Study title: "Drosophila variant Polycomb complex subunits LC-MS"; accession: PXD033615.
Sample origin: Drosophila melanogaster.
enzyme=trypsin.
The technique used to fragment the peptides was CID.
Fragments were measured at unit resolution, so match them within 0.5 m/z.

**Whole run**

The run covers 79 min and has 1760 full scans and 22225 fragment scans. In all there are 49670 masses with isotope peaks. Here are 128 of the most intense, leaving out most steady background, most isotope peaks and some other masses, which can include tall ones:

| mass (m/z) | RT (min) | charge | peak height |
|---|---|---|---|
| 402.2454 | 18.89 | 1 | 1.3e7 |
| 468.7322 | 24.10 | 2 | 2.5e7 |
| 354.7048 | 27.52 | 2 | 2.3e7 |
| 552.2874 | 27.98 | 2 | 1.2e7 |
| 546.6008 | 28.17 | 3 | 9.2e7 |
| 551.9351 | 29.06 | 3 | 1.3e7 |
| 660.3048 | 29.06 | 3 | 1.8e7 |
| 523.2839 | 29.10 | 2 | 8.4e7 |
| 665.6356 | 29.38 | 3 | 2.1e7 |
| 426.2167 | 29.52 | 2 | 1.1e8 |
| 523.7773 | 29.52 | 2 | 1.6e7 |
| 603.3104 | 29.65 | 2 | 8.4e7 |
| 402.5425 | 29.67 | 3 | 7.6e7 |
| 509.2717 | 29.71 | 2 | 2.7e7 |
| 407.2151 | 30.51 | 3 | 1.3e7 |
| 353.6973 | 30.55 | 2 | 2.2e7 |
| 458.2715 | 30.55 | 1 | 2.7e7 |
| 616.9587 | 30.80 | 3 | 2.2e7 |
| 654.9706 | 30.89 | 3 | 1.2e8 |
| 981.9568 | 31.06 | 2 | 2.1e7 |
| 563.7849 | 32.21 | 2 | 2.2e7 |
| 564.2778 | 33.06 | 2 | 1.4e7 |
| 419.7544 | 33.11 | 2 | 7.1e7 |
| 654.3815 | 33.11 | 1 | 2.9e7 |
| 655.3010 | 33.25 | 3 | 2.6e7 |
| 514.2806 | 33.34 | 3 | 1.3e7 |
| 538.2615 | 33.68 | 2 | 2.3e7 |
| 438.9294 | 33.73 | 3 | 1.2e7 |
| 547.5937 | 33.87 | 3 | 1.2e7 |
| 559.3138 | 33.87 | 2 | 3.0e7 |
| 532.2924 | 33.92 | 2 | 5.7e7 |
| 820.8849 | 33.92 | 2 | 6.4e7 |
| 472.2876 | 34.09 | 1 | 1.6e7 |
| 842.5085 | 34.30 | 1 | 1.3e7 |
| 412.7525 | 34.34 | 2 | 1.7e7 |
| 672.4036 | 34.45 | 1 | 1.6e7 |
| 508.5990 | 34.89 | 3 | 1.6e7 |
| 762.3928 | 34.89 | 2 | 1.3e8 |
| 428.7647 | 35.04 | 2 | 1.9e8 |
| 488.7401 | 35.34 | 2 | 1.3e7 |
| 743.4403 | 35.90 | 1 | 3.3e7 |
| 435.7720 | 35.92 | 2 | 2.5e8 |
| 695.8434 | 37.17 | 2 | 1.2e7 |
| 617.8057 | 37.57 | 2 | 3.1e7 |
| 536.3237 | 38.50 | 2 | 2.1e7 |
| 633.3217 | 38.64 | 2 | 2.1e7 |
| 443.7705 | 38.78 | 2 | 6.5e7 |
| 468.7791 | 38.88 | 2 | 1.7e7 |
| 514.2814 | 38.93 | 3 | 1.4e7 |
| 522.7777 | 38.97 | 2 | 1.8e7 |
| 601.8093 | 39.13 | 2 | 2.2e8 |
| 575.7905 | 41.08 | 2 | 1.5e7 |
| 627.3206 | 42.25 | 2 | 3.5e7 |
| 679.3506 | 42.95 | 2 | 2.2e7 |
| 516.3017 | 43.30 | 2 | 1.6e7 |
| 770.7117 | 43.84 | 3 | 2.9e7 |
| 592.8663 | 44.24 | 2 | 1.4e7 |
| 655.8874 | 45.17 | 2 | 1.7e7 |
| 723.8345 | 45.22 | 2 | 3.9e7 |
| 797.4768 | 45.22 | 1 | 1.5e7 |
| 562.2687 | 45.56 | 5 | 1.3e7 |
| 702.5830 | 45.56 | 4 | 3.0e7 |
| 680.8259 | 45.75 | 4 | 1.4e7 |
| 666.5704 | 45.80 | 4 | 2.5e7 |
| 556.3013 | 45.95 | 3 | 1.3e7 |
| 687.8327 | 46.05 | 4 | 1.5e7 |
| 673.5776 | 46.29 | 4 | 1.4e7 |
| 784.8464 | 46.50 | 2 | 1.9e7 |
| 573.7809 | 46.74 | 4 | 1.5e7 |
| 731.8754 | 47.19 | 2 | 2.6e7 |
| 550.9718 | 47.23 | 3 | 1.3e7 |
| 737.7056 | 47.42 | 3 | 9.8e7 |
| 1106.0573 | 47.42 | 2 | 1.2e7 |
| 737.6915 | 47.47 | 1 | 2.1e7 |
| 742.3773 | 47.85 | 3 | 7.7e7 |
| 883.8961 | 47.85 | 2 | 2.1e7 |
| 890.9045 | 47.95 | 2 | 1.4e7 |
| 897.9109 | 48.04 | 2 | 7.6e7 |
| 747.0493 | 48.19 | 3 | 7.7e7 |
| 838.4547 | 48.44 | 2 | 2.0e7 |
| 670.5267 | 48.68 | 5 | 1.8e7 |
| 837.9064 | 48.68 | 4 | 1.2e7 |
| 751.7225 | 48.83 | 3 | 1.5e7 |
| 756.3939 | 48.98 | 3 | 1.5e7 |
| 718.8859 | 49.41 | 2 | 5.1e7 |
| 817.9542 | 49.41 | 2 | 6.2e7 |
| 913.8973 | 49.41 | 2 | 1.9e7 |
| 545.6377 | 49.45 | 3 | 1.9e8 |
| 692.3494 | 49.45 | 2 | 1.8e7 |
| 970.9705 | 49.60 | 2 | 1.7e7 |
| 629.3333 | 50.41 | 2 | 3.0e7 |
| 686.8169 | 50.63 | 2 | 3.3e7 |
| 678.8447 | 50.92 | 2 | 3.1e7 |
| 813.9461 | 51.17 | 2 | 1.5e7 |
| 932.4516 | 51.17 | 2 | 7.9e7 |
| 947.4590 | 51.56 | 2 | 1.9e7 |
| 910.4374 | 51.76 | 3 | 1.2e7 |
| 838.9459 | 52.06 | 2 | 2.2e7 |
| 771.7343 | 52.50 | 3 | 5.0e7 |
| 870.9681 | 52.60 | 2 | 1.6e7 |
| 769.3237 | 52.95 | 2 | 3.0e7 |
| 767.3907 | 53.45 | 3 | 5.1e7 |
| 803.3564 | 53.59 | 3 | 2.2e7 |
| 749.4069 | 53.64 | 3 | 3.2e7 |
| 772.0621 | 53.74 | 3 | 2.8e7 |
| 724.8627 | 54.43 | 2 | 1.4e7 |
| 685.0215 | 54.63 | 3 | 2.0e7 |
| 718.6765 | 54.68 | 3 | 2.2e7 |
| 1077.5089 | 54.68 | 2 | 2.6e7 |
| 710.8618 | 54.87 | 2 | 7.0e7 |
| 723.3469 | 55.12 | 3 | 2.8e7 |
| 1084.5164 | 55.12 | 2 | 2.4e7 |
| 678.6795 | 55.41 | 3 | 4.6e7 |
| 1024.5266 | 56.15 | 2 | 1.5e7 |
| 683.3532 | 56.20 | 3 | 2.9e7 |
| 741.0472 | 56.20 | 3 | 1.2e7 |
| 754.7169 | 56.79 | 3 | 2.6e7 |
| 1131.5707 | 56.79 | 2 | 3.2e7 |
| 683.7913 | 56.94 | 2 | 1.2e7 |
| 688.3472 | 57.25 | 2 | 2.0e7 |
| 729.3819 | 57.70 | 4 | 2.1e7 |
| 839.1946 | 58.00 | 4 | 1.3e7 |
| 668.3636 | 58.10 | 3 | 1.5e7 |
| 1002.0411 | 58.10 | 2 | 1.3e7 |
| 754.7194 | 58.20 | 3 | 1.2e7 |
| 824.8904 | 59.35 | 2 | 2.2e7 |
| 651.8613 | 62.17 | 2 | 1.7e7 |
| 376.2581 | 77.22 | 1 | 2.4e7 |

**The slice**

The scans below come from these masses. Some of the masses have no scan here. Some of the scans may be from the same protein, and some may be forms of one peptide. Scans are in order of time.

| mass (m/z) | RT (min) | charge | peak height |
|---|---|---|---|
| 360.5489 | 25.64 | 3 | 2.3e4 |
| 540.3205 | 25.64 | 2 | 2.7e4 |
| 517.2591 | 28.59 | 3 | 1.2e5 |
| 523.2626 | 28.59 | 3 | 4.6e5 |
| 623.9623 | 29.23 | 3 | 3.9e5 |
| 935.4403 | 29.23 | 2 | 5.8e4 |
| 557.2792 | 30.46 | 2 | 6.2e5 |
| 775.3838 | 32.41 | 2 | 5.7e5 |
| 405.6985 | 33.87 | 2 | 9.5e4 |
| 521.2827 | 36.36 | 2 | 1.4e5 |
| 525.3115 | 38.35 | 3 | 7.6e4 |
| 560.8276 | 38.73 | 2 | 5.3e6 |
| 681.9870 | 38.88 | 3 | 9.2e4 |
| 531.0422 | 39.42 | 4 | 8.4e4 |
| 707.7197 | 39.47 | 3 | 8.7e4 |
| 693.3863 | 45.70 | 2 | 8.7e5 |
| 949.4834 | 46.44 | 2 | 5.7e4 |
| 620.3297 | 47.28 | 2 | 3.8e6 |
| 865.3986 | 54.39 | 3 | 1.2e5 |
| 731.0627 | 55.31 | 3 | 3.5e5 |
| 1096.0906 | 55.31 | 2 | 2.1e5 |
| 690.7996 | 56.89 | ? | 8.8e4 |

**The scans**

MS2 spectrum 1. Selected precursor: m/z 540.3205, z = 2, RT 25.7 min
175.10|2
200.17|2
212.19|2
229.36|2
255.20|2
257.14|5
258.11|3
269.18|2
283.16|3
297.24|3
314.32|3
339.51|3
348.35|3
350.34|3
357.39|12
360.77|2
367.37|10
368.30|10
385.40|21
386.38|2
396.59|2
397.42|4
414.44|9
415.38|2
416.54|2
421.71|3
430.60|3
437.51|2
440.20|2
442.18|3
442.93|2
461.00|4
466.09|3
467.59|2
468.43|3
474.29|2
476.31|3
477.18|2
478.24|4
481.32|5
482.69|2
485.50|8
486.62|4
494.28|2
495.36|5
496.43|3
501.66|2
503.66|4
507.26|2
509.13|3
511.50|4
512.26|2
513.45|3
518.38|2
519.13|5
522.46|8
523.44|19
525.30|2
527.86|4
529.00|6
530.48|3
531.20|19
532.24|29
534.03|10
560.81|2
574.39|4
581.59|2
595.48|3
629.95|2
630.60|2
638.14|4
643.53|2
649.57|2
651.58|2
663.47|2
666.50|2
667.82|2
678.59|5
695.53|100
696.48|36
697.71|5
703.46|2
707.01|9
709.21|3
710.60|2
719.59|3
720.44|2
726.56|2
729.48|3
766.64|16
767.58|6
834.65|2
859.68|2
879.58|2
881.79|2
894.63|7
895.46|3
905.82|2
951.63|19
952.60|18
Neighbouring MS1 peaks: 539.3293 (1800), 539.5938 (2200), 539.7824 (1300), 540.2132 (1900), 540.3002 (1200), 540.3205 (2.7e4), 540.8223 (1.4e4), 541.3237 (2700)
Annotation:
414.44,y4
485.50,y5 +A
695.53,y7 +PI
766.64,y8 +A
894.63,y10 +GA
951.63,y11 +G
314.32,b4
385.40,b5 +A
595.48,b7 +PI
834.65,b10 +APA
397.42,y4-NH3
468.43,y5-NH3
678.59,y7-NH3
297.24,b4-NH3
367.37,b5-H2O
649.57,b8-NH3
357.39,a5
532.24,precursor-NH3++
386.38,b5 13C
415.38,y4 13C
696.48,y7 13C
767.58,y8 13C
895.46,y10 13C
Sequence: KGGAAPIAPAAR, probability 0.99

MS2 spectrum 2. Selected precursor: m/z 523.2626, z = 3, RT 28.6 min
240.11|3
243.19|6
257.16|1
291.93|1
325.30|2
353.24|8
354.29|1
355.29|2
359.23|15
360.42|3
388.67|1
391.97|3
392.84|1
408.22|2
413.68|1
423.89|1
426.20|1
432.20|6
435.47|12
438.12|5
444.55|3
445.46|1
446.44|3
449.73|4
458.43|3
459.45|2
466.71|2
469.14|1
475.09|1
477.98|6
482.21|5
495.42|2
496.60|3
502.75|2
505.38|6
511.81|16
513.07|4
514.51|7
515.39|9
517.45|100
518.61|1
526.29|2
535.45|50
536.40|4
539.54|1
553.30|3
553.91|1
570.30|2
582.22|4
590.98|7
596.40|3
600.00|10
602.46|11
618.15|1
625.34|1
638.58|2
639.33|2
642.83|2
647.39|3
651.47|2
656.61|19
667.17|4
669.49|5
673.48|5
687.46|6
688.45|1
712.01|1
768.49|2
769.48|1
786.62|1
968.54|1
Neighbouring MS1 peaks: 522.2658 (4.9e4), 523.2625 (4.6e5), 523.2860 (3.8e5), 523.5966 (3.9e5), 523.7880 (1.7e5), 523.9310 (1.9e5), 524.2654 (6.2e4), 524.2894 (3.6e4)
Annotation:
391.97,y8++
477.98,y10++ +GD
535.45,y11++ +N(deam)
600.00,y12++ +E
656.61,y13++ +L
240.11,b2-NH3
353.24,b3-NH3
482.21,b4-NH3
517.45,precursor-H2O+++
354.29,b3-NH3 13C
Sequence: QQLEN(deam)GDSLHGAVAK, probability 0.85

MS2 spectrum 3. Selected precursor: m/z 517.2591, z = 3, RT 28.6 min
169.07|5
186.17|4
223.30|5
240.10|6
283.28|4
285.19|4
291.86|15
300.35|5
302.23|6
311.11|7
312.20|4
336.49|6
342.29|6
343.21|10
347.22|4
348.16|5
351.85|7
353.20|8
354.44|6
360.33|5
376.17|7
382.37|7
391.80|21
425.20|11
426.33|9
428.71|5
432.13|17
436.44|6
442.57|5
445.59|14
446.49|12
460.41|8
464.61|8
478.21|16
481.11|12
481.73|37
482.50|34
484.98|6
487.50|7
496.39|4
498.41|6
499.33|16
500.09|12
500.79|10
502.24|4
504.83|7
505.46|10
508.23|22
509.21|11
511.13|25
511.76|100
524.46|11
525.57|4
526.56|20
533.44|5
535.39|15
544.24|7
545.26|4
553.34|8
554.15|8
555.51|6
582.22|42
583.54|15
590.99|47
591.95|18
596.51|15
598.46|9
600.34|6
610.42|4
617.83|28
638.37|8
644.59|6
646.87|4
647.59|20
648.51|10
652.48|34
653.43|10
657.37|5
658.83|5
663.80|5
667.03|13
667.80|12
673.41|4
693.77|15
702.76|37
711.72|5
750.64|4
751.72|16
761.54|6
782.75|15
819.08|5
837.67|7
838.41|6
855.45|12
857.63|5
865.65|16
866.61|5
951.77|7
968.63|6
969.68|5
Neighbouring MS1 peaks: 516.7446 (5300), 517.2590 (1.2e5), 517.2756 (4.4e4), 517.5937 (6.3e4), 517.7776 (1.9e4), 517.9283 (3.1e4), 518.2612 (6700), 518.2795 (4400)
Annotation:
445.59,y5
291.86,y6++ +H
782.75,y8 +SL
391.80,y8++
478.21,y10++ +GD
353.20,b3 +(pyro)-QQL
596.51,b5 +EN
855.45,b8 +GDS
968.63,b9 +L
582.22,b11++ +HG
667.03,b13++ +AV
702.76,b14++ +A
693.77,b14-H2O++
969.68,b9 13C
Sequence: (pyro)-QQLENGDSLHGAVAK, probability 0.99

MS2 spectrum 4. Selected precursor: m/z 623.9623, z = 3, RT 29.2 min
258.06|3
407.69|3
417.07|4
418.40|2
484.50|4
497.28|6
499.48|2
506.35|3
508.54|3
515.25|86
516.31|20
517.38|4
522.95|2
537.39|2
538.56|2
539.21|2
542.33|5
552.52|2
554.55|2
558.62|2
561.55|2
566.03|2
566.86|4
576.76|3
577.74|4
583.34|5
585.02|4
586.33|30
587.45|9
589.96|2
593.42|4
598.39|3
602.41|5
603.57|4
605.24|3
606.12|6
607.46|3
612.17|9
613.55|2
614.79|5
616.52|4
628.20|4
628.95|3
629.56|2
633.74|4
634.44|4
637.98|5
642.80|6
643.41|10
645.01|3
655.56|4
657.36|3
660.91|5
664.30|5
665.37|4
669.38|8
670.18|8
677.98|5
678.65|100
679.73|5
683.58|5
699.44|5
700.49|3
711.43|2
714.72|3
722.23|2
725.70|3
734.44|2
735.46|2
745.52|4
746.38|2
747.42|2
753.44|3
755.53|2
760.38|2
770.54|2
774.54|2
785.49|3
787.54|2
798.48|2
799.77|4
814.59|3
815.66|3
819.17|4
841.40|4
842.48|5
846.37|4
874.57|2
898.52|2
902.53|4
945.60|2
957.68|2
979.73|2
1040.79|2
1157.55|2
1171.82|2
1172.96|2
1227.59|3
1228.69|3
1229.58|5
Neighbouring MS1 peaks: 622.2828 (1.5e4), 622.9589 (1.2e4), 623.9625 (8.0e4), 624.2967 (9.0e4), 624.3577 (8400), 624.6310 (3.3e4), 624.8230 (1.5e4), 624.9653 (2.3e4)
Annotation:
586.33,y6
699.44,y7 +L
612.17,b6
642.80,b12++
515.25,y5 or b5
678.65,y13++ or b13++
587.45,y6 13C
Sequence: KAEDAPADEEDLAPPSSK, probability 0.99

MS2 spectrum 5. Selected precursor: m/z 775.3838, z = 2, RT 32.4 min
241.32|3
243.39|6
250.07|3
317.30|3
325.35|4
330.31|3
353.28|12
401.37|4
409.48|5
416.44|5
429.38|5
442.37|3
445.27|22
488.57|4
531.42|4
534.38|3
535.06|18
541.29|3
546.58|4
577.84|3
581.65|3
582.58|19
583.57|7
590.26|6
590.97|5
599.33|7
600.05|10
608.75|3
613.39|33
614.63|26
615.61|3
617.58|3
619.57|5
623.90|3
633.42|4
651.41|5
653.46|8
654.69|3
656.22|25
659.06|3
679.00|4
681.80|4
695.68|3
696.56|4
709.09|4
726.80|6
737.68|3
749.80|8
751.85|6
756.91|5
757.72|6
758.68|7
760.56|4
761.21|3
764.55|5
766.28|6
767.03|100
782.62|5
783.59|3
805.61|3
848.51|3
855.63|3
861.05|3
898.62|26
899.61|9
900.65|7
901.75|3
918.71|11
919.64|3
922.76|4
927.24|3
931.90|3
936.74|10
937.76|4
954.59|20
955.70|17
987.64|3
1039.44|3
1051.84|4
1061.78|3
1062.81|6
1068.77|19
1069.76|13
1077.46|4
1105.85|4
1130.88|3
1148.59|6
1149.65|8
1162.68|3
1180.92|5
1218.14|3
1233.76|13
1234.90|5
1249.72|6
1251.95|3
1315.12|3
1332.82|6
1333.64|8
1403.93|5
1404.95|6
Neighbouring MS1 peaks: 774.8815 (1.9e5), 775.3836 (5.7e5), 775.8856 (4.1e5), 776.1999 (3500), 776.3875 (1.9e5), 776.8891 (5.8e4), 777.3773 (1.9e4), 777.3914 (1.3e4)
Same neutral mass as scan 3, at another charge, but 4 min later. Recurring here: that scan's b3, b8, y5 and y8.
Annotation:
317.30,y3 +VAK
445.27,y5 +GA
582.58,y6 +H
695.68,y7 +L
782.62,y8 +S
954.59,y10 +GD
1068.77,y11 +N
535.06,y11++
656.22,y13++ +LE
353.28,b3 +(pyro)-QQL
653.46,b6 +ENG
855.63,b8 +DS
1162.68,b11 +LHG
1233.76,b12 +A
1332.82,b13 +V
1403.93,b14 +A
764.55,y8-H2O
936.74,y10-H2O
325.35,a3
583.57,y6 13C
1069.76,y11 13C
1234.90,b12 13C
Sequence: (pyro)-QQLENGDSLHGAVAK, probability 0.99

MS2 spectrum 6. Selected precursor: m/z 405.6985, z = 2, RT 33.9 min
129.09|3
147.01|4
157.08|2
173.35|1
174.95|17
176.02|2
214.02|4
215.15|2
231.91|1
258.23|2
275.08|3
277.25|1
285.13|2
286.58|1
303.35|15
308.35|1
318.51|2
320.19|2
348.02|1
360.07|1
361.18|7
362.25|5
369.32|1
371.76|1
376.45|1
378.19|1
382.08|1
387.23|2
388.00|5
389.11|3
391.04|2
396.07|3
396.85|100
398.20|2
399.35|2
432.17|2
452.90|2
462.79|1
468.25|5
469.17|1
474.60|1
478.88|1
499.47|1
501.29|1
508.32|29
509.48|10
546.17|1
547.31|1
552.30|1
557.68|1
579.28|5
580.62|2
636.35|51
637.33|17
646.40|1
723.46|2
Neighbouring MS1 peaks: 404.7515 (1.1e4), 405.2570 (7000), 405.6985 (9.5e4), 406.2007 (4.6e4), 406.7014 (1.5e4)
Annotation:
579.28,y4
636.35,y5 +G
388.00,b4
214.02,b3-H2O
147.01,a2
174.95,b2 or y1
396.85,precursor-H2O++
637.33,y5 13C
Sequence: SSGRM(ox)TR, probability 0.90

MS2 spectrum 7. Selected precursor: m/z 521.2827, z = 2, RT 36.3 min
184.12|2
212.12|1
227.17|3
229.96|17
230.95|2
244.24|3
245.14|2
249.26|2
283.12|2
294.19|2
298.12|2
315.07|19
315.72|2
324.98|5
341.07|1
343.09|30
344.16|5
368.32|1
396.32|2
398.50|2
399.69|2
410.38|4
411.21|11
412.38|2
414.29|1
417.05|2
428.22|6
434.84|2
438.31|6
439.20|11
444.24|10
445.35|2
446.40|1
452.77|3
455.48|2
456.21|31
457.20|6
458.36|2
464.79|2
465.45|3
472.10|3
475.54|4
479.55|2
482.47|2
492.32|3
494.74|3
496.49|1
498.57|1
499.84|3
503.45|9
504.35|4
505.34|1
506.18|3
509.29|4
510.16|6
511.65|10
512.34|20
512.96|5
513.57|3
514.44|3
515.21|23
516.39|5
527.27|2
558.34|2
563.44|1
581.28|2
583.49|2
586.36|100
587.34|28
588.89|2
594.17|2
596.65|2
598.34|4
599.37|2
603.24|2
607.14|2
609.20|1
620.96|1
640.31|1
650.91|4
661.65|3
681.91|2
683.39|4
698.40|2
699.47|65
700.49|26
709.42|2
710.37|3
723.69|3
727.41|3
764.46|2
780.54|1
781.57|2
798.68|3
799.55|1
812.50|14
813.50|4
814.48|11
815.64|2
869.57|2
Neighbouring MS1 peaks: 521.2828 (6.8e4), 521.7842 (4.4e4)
Annotation:
244.24,y2 +PK
444.24,y4 +EA
515.21,y5 +A
586.36,y6 +A
699.47,y7 +I
812.50,y8 +L
229.96,b2 +NN(deam)
343.09,b3 +L
456.21,b4 +I
527.27,b5 +A
598.34,b6 +A
727.41,b7 +E
227.17,y2-NH3
439.20,b4-NH3
509.29,b5-H2O
510.16,b5-NH3
581.28,b6-NH3
710.37,b7-NH3
428.22,a4
315.07,a3 or y3
512.34,precursor-H2O++
445.35,y4 13C
457.20,b4 13C
516.39,y5 13C
587.34,y6 13C
599.37,b6 13C
700.49,y7 13C
813.50,y8 13C
Sequence: NN(deam)LIAAEAPK, probability 0.65; or N(deam)NLIAAEAPK, probability 0.30

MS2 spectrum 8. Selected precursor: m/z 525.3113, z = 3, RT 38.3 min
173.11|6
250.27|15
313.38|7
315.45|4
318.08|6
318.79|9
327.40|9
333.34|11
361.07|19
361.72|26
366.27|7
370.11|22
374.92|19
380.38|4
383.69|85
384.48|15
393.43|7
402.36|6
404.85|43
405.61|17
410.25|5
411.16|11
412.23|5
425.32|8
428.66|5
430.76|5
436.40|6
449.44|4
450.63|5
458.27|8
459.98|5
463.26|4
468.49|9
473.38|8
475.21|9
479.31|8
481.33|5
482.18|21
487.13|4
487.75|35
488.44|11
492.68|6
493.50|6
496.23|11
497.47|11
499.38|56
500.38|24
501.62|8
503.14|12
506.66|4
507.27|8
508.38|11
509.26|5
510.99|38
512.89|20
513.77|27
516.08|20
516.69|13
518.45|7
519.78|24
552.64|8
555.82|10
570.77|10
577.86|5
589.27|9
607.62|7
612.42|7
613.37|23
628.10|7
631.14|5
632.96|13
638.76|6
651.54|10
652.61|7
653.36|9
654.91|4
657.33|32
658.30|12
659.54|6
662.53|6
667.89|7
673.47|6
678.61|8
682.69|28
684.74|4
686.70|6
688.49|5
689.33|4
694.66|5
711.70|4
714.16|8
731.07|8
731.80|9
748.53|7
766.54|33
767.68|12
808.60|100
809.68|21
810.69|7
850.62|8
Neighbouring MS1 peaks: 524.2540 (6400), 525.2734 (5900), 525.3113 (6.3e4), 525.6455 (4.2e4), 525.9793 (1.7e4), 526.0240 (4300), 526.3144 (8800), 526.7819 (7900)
Annotation:
402.36,y4
499.38,y5 +P
612.42,y6 +L
808.60,y8 +PV
404.85,y8++
682.69,y13++
731.07,y14++ +P
487.75,y14+++
333.34,b6++
766.54,b7 +T
383.69,b7++
374.92,b7-H2O++
500.38,y5 13C
767.68,b7 13C
809.68,y8 13C
Sequence: IPSRNPTPVLPGAVR, probability 0.99

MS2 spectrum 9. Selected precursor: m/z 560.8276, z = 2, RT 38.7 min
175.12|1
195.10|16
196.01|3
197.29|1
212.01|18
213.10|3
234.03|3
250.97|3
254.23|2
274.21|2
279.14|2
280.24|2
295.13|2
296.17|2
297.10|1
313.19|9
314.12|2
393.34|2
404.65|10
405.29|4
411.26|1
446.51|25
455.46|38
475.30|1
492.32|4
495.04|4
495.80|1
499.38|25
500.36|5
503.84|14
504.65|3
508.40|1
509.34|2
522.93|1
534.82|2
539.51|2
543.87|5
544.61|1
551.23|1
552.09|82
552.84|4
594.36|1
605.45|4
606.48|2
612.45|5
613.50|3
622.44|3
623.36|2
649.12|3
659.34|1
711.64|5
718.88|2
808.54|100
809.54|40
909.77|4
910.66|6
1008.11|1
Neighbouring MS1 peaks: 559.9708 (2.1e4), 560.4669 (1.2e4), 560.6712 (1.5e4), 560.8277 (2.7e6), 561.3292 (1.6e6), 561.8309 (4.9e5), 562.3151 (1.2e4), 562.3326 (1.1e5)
Relative to scan 8, this peptide measures about 453.27 Da lighter. Shared peaks include that scan's y5, y6, y8 and y8++. Moved by the same mass: scan 8's b7 to 313.19 (b3 here).
Annotation:
274.21,y2 +VR
499.38,y5 +PGA
612.45,y6 +L
711.64,y7 +V
808.54,y8 +P
404.65,y8++
455.46,y9++ +T
503.84,y10++ +P
212.01,b2 +NP
313.19,b3 +T
509.34,b5 +PV
622.44,b6 +L
446.51,y9-H2O++
195.10,b2-NH3
295.13,b3-H2O
492.32,b5-NH3
605.45,b6-NH3
552.09,precursor-H2O++
500.36,y5 13C
809.54,y8 13C
Sequence: NPTPVLPGAVR, probability 0.99

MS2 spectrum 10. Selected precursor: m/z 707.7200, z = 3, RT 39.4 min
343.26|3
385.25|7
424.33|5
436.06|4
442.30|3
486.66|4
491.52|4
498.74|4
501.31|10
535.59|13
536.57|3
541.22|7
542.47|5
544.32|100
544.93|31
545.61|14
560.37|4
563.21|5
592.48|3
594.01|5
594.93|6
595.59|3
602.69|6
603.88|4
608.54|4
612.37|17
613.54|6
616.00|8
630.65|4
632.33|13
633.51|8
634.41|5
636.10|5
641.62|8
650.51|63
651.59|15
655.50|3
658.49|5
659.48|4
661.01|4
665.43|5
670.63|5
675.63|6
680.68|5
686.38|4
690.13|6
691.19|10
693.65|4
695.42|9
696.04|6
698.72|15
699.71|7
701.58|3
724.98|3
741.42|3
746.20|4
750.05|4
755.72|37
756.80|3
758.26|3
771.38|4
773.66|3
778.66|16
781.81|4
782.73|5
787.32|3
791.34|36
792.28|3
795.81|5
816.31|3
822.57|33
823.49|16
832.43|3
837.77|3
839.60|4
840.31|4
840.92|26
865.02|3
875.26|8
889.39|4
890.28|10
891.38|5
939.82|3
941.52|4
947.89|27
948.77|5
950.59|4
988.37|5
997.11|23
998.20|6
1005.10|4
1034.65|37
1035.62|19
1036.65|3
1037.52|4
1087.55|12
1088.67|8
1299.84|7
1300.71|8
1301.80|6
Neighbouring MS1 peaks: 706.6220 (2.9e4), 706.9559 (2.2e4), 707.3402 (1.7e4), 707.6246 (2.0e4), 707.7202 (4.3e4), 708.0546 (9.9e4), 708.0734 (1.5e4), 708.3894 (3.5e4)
Annotation:
632.33,y6
889.39,y8 +EK
1087.55,y10 +PT
544.32,y10++
650.51,y12++ +PD
755.72,y14++ +PI
791.34,y15++ +A
840.92,y16++ +V
890.28,y17++ +V
947.89,y18++ +D
997.11,y19++ +V
343.26,b3 +KVD
442.30,b4 +V
612.37,b6 +VA
822.57,b8 +PI
1034.65,b10 +PD
616.00,b18+++
424.33,b4-H2O
613.54,b6 13C
823.49,b8 13C
1035.62,b10 13C
1088.67,y10 13C
Sequence: KVDVVAPIPDPTEKPSTAEK, probability 0.99

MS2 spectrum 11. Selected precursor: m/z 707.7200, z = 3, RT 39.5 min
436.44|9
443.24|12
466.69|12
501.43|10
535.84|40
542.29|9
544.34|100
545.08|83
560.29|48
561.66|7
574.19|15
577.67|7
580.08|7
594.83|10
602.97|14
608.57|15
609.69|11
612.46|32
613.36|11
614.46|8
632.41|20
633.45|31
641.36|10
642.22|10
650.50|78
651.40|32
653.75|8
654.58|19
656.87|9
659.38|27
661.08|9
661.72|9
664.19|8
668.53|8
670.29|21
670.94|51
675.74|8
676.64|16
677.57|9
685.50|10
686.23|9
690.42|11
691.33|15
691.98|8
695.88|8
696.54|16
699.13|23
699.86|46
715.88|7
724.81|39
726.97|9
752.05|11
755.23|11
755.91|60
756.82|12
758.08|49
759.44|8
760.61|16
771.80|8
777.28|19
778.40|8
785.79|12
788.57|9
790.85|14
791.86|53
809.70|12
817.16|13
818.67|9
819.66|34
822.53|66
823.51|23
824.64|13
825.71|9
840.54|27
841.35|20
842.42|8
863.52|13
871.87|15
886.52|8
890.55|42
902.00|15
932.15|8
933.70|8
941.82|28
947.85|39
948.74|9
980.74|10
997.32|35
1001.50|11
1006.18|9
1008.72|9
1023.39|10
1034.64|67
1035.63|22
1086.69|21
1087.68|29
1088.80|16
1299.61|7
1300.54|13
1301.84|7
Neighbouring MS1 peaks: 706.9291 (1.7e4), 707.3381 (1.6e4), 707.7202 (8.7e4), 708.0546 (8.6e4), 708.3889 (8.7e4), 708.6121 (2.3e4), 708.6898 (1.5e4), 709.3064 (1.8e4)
Same precursor as scan 10 and at about the same time. Shared peaks include that scan's b10, y6, y10, y10++, y12++, y16++, y18++ and y19++.
Annotation:
632.41,y6
760.61,y7 +K
1087.68,y10 +PTE
544.34,y10++
1299.61,y12 +PD
650.50,y12++
840.54,y16++
947.85,y18++ +DV
997.32,y19++ +V
612.46,b6
822.53,b8 +PI
1034.64,b10 +PD
613.36,b6 13C
823.51,b8 13C
1035.63,b10 13C
1088.80,y10 13C
Sequence: KVDVVAPIPDPTEKPSTAEK, probability 0.90

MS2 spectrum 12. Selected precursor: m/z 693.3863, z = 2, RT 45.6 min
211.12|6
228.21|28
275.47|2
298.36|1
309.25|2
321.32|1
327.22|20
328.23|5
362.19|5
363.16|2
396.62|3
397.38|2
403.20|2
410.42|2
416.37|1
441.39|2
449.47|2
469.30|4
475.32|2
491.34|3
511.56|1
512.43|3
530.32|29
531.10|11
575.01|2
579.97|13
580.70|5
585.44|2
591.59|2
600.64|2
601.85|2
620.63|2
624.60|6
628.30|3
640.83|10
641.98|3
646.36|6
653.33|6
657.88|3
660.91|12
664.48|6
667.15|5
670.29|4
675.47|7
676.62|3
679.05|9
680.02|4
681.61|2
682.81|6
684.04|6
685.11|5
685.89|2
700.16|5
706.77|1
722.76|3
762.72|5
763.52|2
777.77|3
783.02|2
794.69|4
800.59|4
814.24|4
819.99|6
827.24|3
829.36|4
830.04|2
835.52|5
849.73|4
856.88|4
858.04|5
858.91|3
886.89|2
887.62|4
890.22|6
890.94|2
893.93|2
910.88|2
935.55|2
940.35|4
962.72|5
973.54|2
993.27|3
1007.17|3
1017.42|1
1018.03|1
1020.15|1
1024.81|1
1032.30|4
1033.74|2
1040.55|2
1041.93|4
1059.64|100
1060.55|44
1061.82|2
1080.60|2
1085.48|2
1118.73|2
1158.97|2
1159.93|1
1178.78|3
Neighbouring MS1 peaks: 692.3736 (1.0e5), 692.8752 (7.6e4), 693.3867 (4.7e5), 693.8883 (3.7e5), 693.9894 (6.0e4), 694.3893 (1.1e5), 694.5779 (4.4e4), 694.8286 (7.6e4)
Annotation:
362.19,y4
675.47,y7 +TVL
962.72,y10 +EAS
1059.64,y11 +P
530.32,y11++
579.97,y12++ +V
228.21,b2 +LN
327.22,b3 +V
211.12,b2-NH3
363.16,y4 13C
676.62,y7 13C
1060.55,y11 13C
Sequence: LNVPEASTVLSAGK, probability 0.99

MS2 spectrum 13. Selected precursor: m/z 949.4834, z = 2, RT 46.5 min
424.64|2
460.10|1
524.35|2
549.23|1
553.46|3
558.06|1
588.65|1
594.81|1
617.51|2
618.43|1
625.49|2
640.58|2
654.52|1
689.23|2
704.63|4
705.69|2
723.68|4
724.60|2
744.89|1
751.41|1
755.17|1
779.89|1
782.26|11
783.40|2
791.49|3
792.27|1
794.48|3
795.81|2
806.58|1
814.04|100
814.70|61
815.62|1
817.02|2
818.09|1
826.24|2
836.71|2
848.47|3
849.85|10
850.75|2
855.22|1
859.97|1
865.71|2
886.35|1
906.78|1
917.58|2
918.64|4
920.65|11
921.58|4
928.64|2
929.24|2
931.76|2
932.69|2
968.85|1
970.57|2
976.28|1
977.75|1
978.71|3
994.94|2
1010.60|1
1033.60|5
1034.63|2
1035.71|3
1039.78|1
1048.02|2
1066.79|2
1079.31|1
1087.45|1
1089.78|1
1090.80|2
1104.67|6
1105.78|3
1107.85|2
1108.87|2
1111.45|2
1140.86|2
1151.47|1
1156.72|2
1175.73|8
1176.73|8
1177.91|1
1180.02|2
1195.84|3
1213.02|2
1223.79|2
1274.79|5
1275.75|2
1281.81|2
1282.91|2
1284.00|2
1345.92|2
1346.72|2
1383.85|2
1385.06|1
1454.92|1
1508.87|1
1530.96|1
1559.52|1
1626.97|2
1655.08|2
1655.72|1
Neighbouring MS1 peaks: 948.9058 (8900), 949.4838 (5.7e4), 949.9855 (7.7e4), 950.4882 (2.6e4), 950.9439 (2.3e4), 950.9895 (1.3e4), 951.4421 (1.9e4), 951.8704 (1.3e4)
Annotation:
617.51,y5
704.63,y6 +S
791.49,y7 +S
920.65,y8 +E
1033.60,y9 +I
1104.67,y10 +A
1175.73,y11 +A
1274.79,y12 +V
814.04,y16++
849.85,y17++ +A
553.46,b6
723.68,b8 +AV
794.48,b9 +A
978.71,b11 +AI
1176.73,b13-H2O
705.69,y6 13C
921.58,y8 13C
1034.63,y9 13C
1105.78,y10 13C
1177.91,b13-H2O 13C
1275.75,y12 13C
Sequence: SLAPPSAVAAIESSPEM(ox)PK, probability 0.99

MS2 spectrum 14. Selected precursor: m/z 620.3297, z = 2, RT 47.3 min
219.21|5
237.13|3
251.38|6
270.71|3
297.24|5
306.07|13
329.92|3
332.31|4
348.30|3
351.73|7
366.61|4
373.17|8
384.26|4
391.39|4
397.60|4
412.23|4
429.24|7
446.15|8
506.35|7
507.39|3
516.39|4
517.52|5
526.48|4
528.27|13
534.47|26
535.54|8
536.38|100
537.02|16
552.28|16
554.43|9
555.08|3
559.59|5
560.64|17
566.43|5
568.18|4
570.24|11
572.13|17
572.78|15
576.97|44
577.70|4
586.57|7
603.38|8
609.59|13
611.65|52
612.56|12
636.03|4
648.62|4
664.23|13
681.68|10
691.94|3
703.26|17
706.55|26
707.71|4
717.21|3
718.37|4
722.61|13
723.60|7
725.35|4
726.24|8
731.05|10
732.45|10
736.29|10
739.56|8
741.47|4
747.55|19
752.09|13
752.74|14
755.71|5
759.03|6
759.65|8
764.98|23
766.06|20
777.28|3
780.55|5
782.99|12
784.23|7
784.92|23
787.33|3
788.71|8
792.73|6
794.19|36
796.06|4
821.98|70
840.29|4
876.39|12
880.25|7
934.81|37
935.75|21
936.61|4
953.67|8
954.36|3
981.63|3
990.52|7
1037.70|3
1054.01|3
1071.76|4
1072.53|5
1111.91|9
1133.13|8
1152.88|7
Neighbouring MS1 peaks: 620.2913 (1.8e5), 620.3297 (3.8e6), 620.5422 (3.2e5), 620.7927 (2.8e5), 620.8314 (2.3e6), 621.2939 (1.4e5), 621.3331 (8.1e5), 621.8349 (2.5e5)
Annotation:
332.31,y3 +QGK
559.59,y5 +LN
706.55,y6 +F
934.81,y8 +LD
1071.76,y9 +H
536.38,y9++
572.13,y10++ +A
306.07,b3 +PAH
534.47,b5 +LD
516.39,b5-H2O
391.39,a4
611.65,precursor-H2O++
535.54,b5 13C
707.71,y6 13C
935.75,y8 13C
Sequence: PAHLDFLNQGK, probability 0.98

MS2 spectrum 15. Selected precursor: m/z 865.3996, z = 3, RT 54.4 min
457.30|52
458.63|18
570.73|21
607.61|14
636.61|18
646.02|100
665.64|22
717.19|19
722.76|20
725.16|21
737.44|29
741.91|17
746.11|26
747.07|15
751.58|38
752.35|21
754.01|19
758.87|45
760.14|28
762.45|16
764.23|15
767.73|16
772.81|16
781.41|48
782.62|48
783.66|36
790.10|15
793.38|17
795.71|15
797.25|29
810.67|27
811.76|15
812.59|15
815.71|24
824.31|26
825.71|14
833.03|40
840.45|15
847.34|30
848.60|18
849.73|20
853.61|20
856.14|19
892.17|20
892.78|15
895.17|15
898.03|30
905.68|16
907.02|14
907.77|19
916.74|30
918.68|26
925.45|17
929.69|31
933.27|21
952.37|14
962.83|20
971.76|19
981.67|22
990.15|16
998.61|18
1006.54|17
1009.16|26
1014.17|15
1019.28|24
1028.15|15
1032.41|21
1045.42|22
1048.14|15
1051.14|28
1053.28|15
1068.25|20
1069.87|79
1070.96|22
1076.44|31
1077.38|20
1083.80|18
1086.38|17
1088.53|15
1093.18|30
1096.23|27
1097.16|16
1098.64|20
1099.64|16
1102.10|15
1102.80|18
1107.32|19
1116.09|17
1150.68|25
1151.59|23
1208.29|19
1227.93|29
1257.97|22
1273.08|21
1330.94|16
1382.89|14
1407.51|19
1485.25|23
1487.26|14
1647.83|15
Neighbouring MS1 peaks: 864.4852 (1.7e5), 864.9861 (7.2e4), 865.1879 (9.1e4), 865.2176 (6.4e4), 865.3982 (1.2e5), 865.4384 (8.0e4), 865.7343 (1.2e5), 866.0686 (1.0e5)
Annotation:
457.30,y4
929.69,y8
905.68,y16++
790.10,b14++
907.02,b16++ +SF
1069.87,b19++ +PDI
898.03,b16-H2O++
Sequence: LQLADDEEDDLSM(ox)SSFPDIPNVK, probability 0.70

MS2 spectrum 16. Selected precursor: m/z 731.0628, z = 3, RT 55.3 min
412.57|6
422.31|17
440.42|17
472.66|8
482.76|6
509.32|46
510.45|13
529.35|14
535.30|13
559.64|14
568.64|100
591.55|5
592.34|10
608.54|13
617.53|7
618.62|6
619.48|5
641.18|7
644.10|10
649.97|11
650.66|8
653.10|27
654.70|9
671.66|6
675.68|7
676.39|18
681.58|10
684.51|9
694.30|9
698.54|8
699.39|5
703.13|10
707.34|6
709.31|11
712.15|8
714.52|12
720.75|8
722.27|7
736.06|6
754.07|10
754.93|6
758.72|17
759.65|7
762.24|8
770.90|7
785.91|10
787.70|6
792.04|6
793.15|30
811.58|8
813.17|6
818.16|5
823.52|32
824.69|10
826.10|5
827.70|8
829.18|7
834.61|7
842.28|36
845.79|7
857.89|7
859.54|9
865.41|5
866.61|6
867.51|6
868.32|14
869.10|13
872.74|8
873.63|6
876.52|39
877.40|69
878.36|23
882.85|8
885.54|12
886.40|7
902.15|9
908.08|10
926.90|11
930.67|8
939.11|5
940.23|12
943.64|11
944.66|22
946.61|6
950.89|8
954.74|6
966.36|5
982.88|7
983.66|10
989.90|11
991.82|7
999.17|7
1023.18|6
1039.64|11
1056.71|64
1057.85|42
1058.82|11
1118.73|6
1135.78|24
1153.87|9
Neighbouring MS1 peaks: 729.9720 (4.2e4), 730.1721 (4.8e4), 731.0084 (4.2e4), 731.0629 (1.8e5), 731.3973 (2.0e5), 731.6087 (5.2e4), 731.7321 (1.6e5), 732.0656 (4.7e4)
Annotation:
422.31,y3 +FQK
509.32,y4 +S
823.52,y8
568.64,y12++
440.42,b4
872.74,b8
943.64,b9 +A
1056.71,b10 +L
1153.87,b11 +P
842.28,b18++
885.54,b19++ +S
1023.18,b21++ +FQ
608.54,y5 or b6
1039.64,y21++ or b10-NH3
1135.78,y12 or b11-H2O
510.45,y4 13C
824.69,y8 13C
1057.85,b10 13C
Sequence: ILNVPATYALPGSASGAVSFQK, probability 0.99

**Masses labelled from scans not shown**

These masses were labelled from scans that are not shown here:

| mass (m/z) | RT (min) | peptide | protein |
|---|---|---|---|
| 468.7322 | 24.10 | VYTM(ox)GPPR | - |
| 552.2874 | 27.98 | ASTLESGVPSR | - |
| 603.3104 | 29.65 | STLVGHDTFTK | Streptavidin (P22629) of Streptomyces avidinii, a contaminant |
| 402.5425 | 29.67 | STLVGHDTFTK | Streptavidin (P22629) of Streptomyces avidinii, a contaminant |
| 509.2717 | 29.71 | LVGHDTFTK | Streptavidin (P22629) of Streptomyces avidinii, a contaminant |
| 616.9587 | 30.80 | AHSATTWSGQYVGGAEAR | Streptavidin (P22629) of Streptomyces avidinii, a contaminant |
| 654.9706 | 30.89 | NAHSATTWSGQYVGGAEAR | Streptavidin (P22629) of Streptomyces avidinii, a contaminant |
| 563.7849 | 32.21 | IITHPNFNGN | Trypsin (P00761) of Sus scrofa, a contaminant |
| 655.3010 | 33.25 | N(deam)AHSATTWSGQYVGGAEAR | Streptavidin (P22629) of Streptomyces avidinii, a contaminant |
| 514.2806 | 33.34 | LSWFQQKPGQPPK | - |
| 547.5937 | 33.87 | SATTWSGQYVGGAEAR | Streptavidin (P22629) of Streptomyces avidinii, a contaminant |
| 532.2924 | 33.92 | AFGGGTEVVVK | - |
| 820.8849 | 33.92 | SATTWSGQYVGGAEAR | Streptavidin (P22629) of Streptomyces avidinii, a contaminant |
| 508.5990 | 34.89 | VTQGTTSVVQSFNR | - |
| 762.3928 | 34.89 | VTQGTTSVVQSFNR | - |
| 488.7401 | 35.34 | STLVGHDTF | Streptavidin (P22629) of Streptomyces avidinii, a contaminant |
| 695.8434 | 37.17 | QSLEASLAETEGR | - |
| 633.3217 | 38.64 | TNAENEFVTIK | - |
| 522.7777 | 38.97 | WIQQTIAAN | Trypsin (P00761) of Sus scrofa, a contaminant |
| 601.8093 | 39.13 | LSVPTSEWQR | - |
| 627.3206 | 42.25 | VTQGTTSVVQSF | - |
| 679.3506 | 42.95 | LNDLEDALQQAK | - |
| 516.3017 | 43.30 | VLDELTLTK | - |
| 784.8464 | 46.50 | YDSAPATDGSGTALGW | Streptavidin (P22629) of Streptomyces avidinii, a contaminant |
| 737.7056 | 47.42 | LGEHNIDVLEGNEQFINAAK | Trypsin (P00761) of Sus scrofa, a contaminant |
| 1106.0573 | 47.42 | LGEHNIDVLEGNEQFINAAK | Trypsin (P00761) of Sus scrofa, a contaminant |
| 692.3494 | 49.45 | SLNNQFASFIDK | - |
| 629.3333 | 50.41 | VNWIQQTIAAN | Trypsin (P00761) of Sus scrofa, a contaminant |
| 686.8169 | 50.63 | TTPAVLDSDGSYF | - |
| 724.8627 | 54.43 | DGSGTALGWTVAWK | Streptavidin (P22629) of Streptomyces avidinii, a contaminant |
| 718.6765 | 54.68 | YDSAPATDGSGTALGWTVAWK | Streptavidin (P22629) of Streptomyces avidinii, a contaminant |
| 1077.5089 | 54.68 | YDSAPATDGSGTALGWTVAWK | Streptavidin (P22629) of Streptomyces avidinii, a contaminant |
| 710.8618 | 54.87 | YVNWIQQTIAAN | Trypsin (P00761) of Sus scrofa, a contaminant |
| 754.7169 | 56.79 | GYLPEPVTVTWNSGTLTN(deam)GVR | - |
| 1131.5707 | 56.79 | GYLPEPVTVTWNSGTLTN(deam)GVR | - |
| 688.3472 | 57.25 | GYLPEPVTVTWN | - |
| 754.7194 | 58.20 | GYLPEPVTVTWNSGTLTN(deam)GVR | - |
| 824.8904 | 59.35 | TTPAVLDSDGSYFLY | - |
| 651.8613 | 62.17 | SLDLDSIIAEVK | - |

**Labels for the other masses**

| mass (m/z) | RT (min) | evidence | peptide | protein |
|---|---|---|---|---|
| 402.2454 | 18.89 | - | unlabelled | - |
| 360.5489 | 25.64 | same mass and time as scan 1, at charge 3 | KGGAAPIAPAAR | Jarid2 |
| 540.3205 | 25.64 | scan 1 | KGGAAPIAPAAR | Jarid2 |
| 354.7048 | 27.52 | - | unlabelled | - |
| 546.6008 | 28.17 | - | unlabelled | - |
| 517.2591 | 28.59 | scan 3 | (pyro)-QQLENGDSLHGAVAK | Jarid2 |
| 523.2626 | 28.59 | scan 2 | QQLEN(deam)GDSLHGAVAK | Jarid2 |
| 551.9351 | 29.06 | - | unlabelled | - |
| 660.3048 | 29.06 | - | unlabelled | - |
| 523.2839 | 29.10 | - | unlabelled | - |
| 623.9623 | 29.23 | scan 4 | KAEDAPADEEDLAPPSSK | Jarid2 |
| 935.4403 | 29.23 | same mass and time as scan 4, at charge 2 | KAEDAPADEEDLAPPSSK | Jarid2 |
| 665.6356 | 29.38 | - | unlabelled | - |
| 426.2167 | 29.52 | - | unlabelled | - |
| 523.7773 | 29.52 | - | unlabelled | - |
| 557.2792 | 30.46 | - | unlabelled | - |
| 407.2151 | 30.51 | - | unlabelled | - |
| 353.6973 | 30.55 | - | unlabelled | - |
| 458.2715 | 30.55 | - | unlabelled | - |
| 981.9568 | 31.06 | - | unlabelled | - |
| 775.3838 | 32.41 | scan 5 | (pyro)-QQLENGDSLHGAVAK | Jarid2 |
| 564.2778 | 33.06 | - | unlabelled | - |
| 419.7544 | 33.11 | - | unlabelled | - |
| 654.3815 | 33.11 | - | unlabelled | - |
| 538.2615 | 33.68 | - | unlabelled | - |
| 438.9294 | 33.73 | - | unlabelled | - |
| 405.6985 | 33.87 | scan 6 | SSGRM(ox)TR | Jarid2 |
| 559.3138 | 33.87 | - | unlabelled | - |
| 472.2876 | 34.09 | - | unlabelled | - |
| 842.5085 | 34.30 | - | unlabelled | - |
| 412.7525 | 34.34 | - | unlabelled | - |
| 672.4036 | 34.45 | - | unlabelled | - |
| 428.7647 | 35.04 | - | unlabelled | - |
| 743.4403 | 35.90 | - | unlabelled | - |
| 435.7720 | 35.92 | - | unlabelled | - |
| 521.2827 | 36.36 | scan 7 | NN(deam)LIAAEAPK (site uncertain) | Jarid2 |
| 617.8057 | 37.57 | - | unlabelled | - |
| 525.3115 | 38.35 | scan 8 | IPSRNPTPVLPGAVR | Jarid2 |
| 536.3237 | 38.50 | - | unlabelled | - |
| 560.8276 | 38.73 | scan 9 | NPTPVLPGAVR | Jarid2 |
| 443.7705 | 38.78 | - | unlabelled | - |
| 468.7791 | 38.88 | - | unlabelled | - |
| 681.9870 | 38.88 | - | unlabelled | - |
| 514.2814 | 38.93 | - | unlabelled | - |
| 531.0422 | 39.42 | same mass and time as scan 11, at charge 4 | KVDVVAPIPDPTEKPSTAEK | Jarid2 |
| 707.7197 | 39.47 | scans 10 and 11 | KVDVVAPIPDPTEKPSTAEK | Jarid2 |
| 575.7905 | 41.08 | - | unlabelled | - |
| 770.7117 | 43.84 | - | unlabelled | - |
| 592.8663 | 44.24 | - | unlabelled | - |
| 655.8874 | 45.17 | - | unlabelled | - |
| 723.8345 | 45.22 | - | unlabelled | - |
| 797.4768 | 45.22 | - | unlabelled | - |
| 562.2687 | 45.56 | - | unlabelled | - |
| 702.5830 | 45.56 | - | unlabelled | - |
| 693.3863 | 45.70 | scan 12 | LNVPEASTVLSAGK | Jarid2 |
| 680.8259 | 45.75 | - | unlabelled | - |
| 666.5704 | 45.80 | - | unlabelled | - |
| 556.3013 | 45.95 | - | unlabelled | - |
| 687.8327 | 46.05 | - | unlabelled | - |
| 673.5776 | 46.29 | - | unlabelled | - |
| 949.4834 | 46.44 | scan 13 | SLAPPSAVAAIESSPEM(ox)PK | Jarid2 |
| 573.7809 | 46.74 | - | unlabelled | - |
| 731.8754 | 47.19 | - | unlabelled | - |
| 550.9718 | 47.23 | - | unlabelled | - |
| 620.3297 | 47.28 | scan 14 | PAHLDFLNQGK | Jarid2 |
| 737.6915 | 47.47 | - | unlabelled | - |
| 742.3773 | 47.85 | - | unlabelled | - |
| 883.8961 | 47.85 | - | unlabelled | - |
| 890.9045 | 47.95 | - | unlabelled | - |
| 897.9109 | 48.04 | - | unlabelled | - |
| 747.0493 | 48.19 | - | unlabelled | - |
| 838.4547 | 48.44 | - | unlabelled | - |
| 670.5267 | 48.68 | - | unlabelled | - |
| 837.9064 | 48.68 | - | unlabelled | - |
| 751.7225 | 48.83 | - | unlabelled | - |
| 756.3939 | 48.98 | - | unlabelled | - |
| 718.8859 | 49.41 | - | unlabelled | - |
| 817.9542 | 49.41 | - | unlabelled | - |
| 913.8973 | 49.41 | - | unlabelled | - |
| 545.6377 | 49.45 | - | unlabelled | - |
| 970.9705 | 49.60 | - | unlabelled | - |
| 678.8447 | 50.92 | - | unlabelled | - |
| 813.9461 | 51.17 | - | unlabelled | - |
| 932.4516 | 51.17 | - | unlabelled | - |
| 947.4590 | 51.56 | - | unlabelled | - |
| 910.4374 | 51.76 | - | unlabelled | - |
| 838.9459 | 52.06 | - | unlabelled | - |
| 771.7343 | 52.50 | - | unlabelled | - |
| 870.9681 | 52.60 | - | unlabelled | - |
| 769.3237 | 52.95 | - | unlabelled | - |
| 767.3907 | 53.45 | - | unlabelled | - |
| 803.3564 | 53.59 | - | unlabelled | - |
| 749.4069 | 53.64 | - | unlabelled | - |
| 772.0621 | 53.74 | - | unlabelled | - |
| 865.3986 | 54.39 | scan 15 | LQLADDEEDDLSM(ox)SSFPDIPNVK (uncertain) | Jarid2, if the peptide is right |
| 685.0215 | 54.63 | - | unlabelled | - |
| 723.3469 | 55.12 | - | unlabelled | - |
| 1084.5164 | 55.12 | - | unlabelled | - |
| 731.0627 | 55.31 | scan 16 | ILNVPATYALPGSASGAVSFQK | Jarid2 |
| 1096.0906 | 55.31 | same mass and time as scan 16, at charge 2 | ILNVPATYALPGSASGAVSFQK | Jarid2 |
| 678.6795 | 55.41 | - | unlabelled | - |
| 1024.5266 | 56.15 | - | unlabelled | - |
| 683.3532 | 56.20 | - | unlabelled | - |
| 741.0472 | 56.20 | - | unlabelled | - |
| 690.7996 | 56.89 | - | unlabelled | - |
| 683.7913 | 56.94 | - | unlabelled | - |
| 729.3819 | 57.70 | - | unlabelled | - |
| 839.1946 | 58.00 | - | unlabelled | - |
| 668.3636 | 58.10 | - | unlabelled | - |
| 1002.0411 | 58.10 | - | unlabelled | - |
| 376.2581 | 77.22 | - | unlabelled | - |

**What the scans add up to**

- Scans 1, 2, 3, 4, 5, 6, 7, 8, 9, 10, 11, 12, 13, 14 and 16: 12 peptides of Jumonji, AT rich interactive domain protein 2 (Jarid2, Q9VT00). These scans cover residues 30-48, 124-134, 178-197, 203-227, 368-374, 440-454, 489-500, 570-587, 677-690 and 917-938 of its 2351 residues. Scan 15 may belong here too.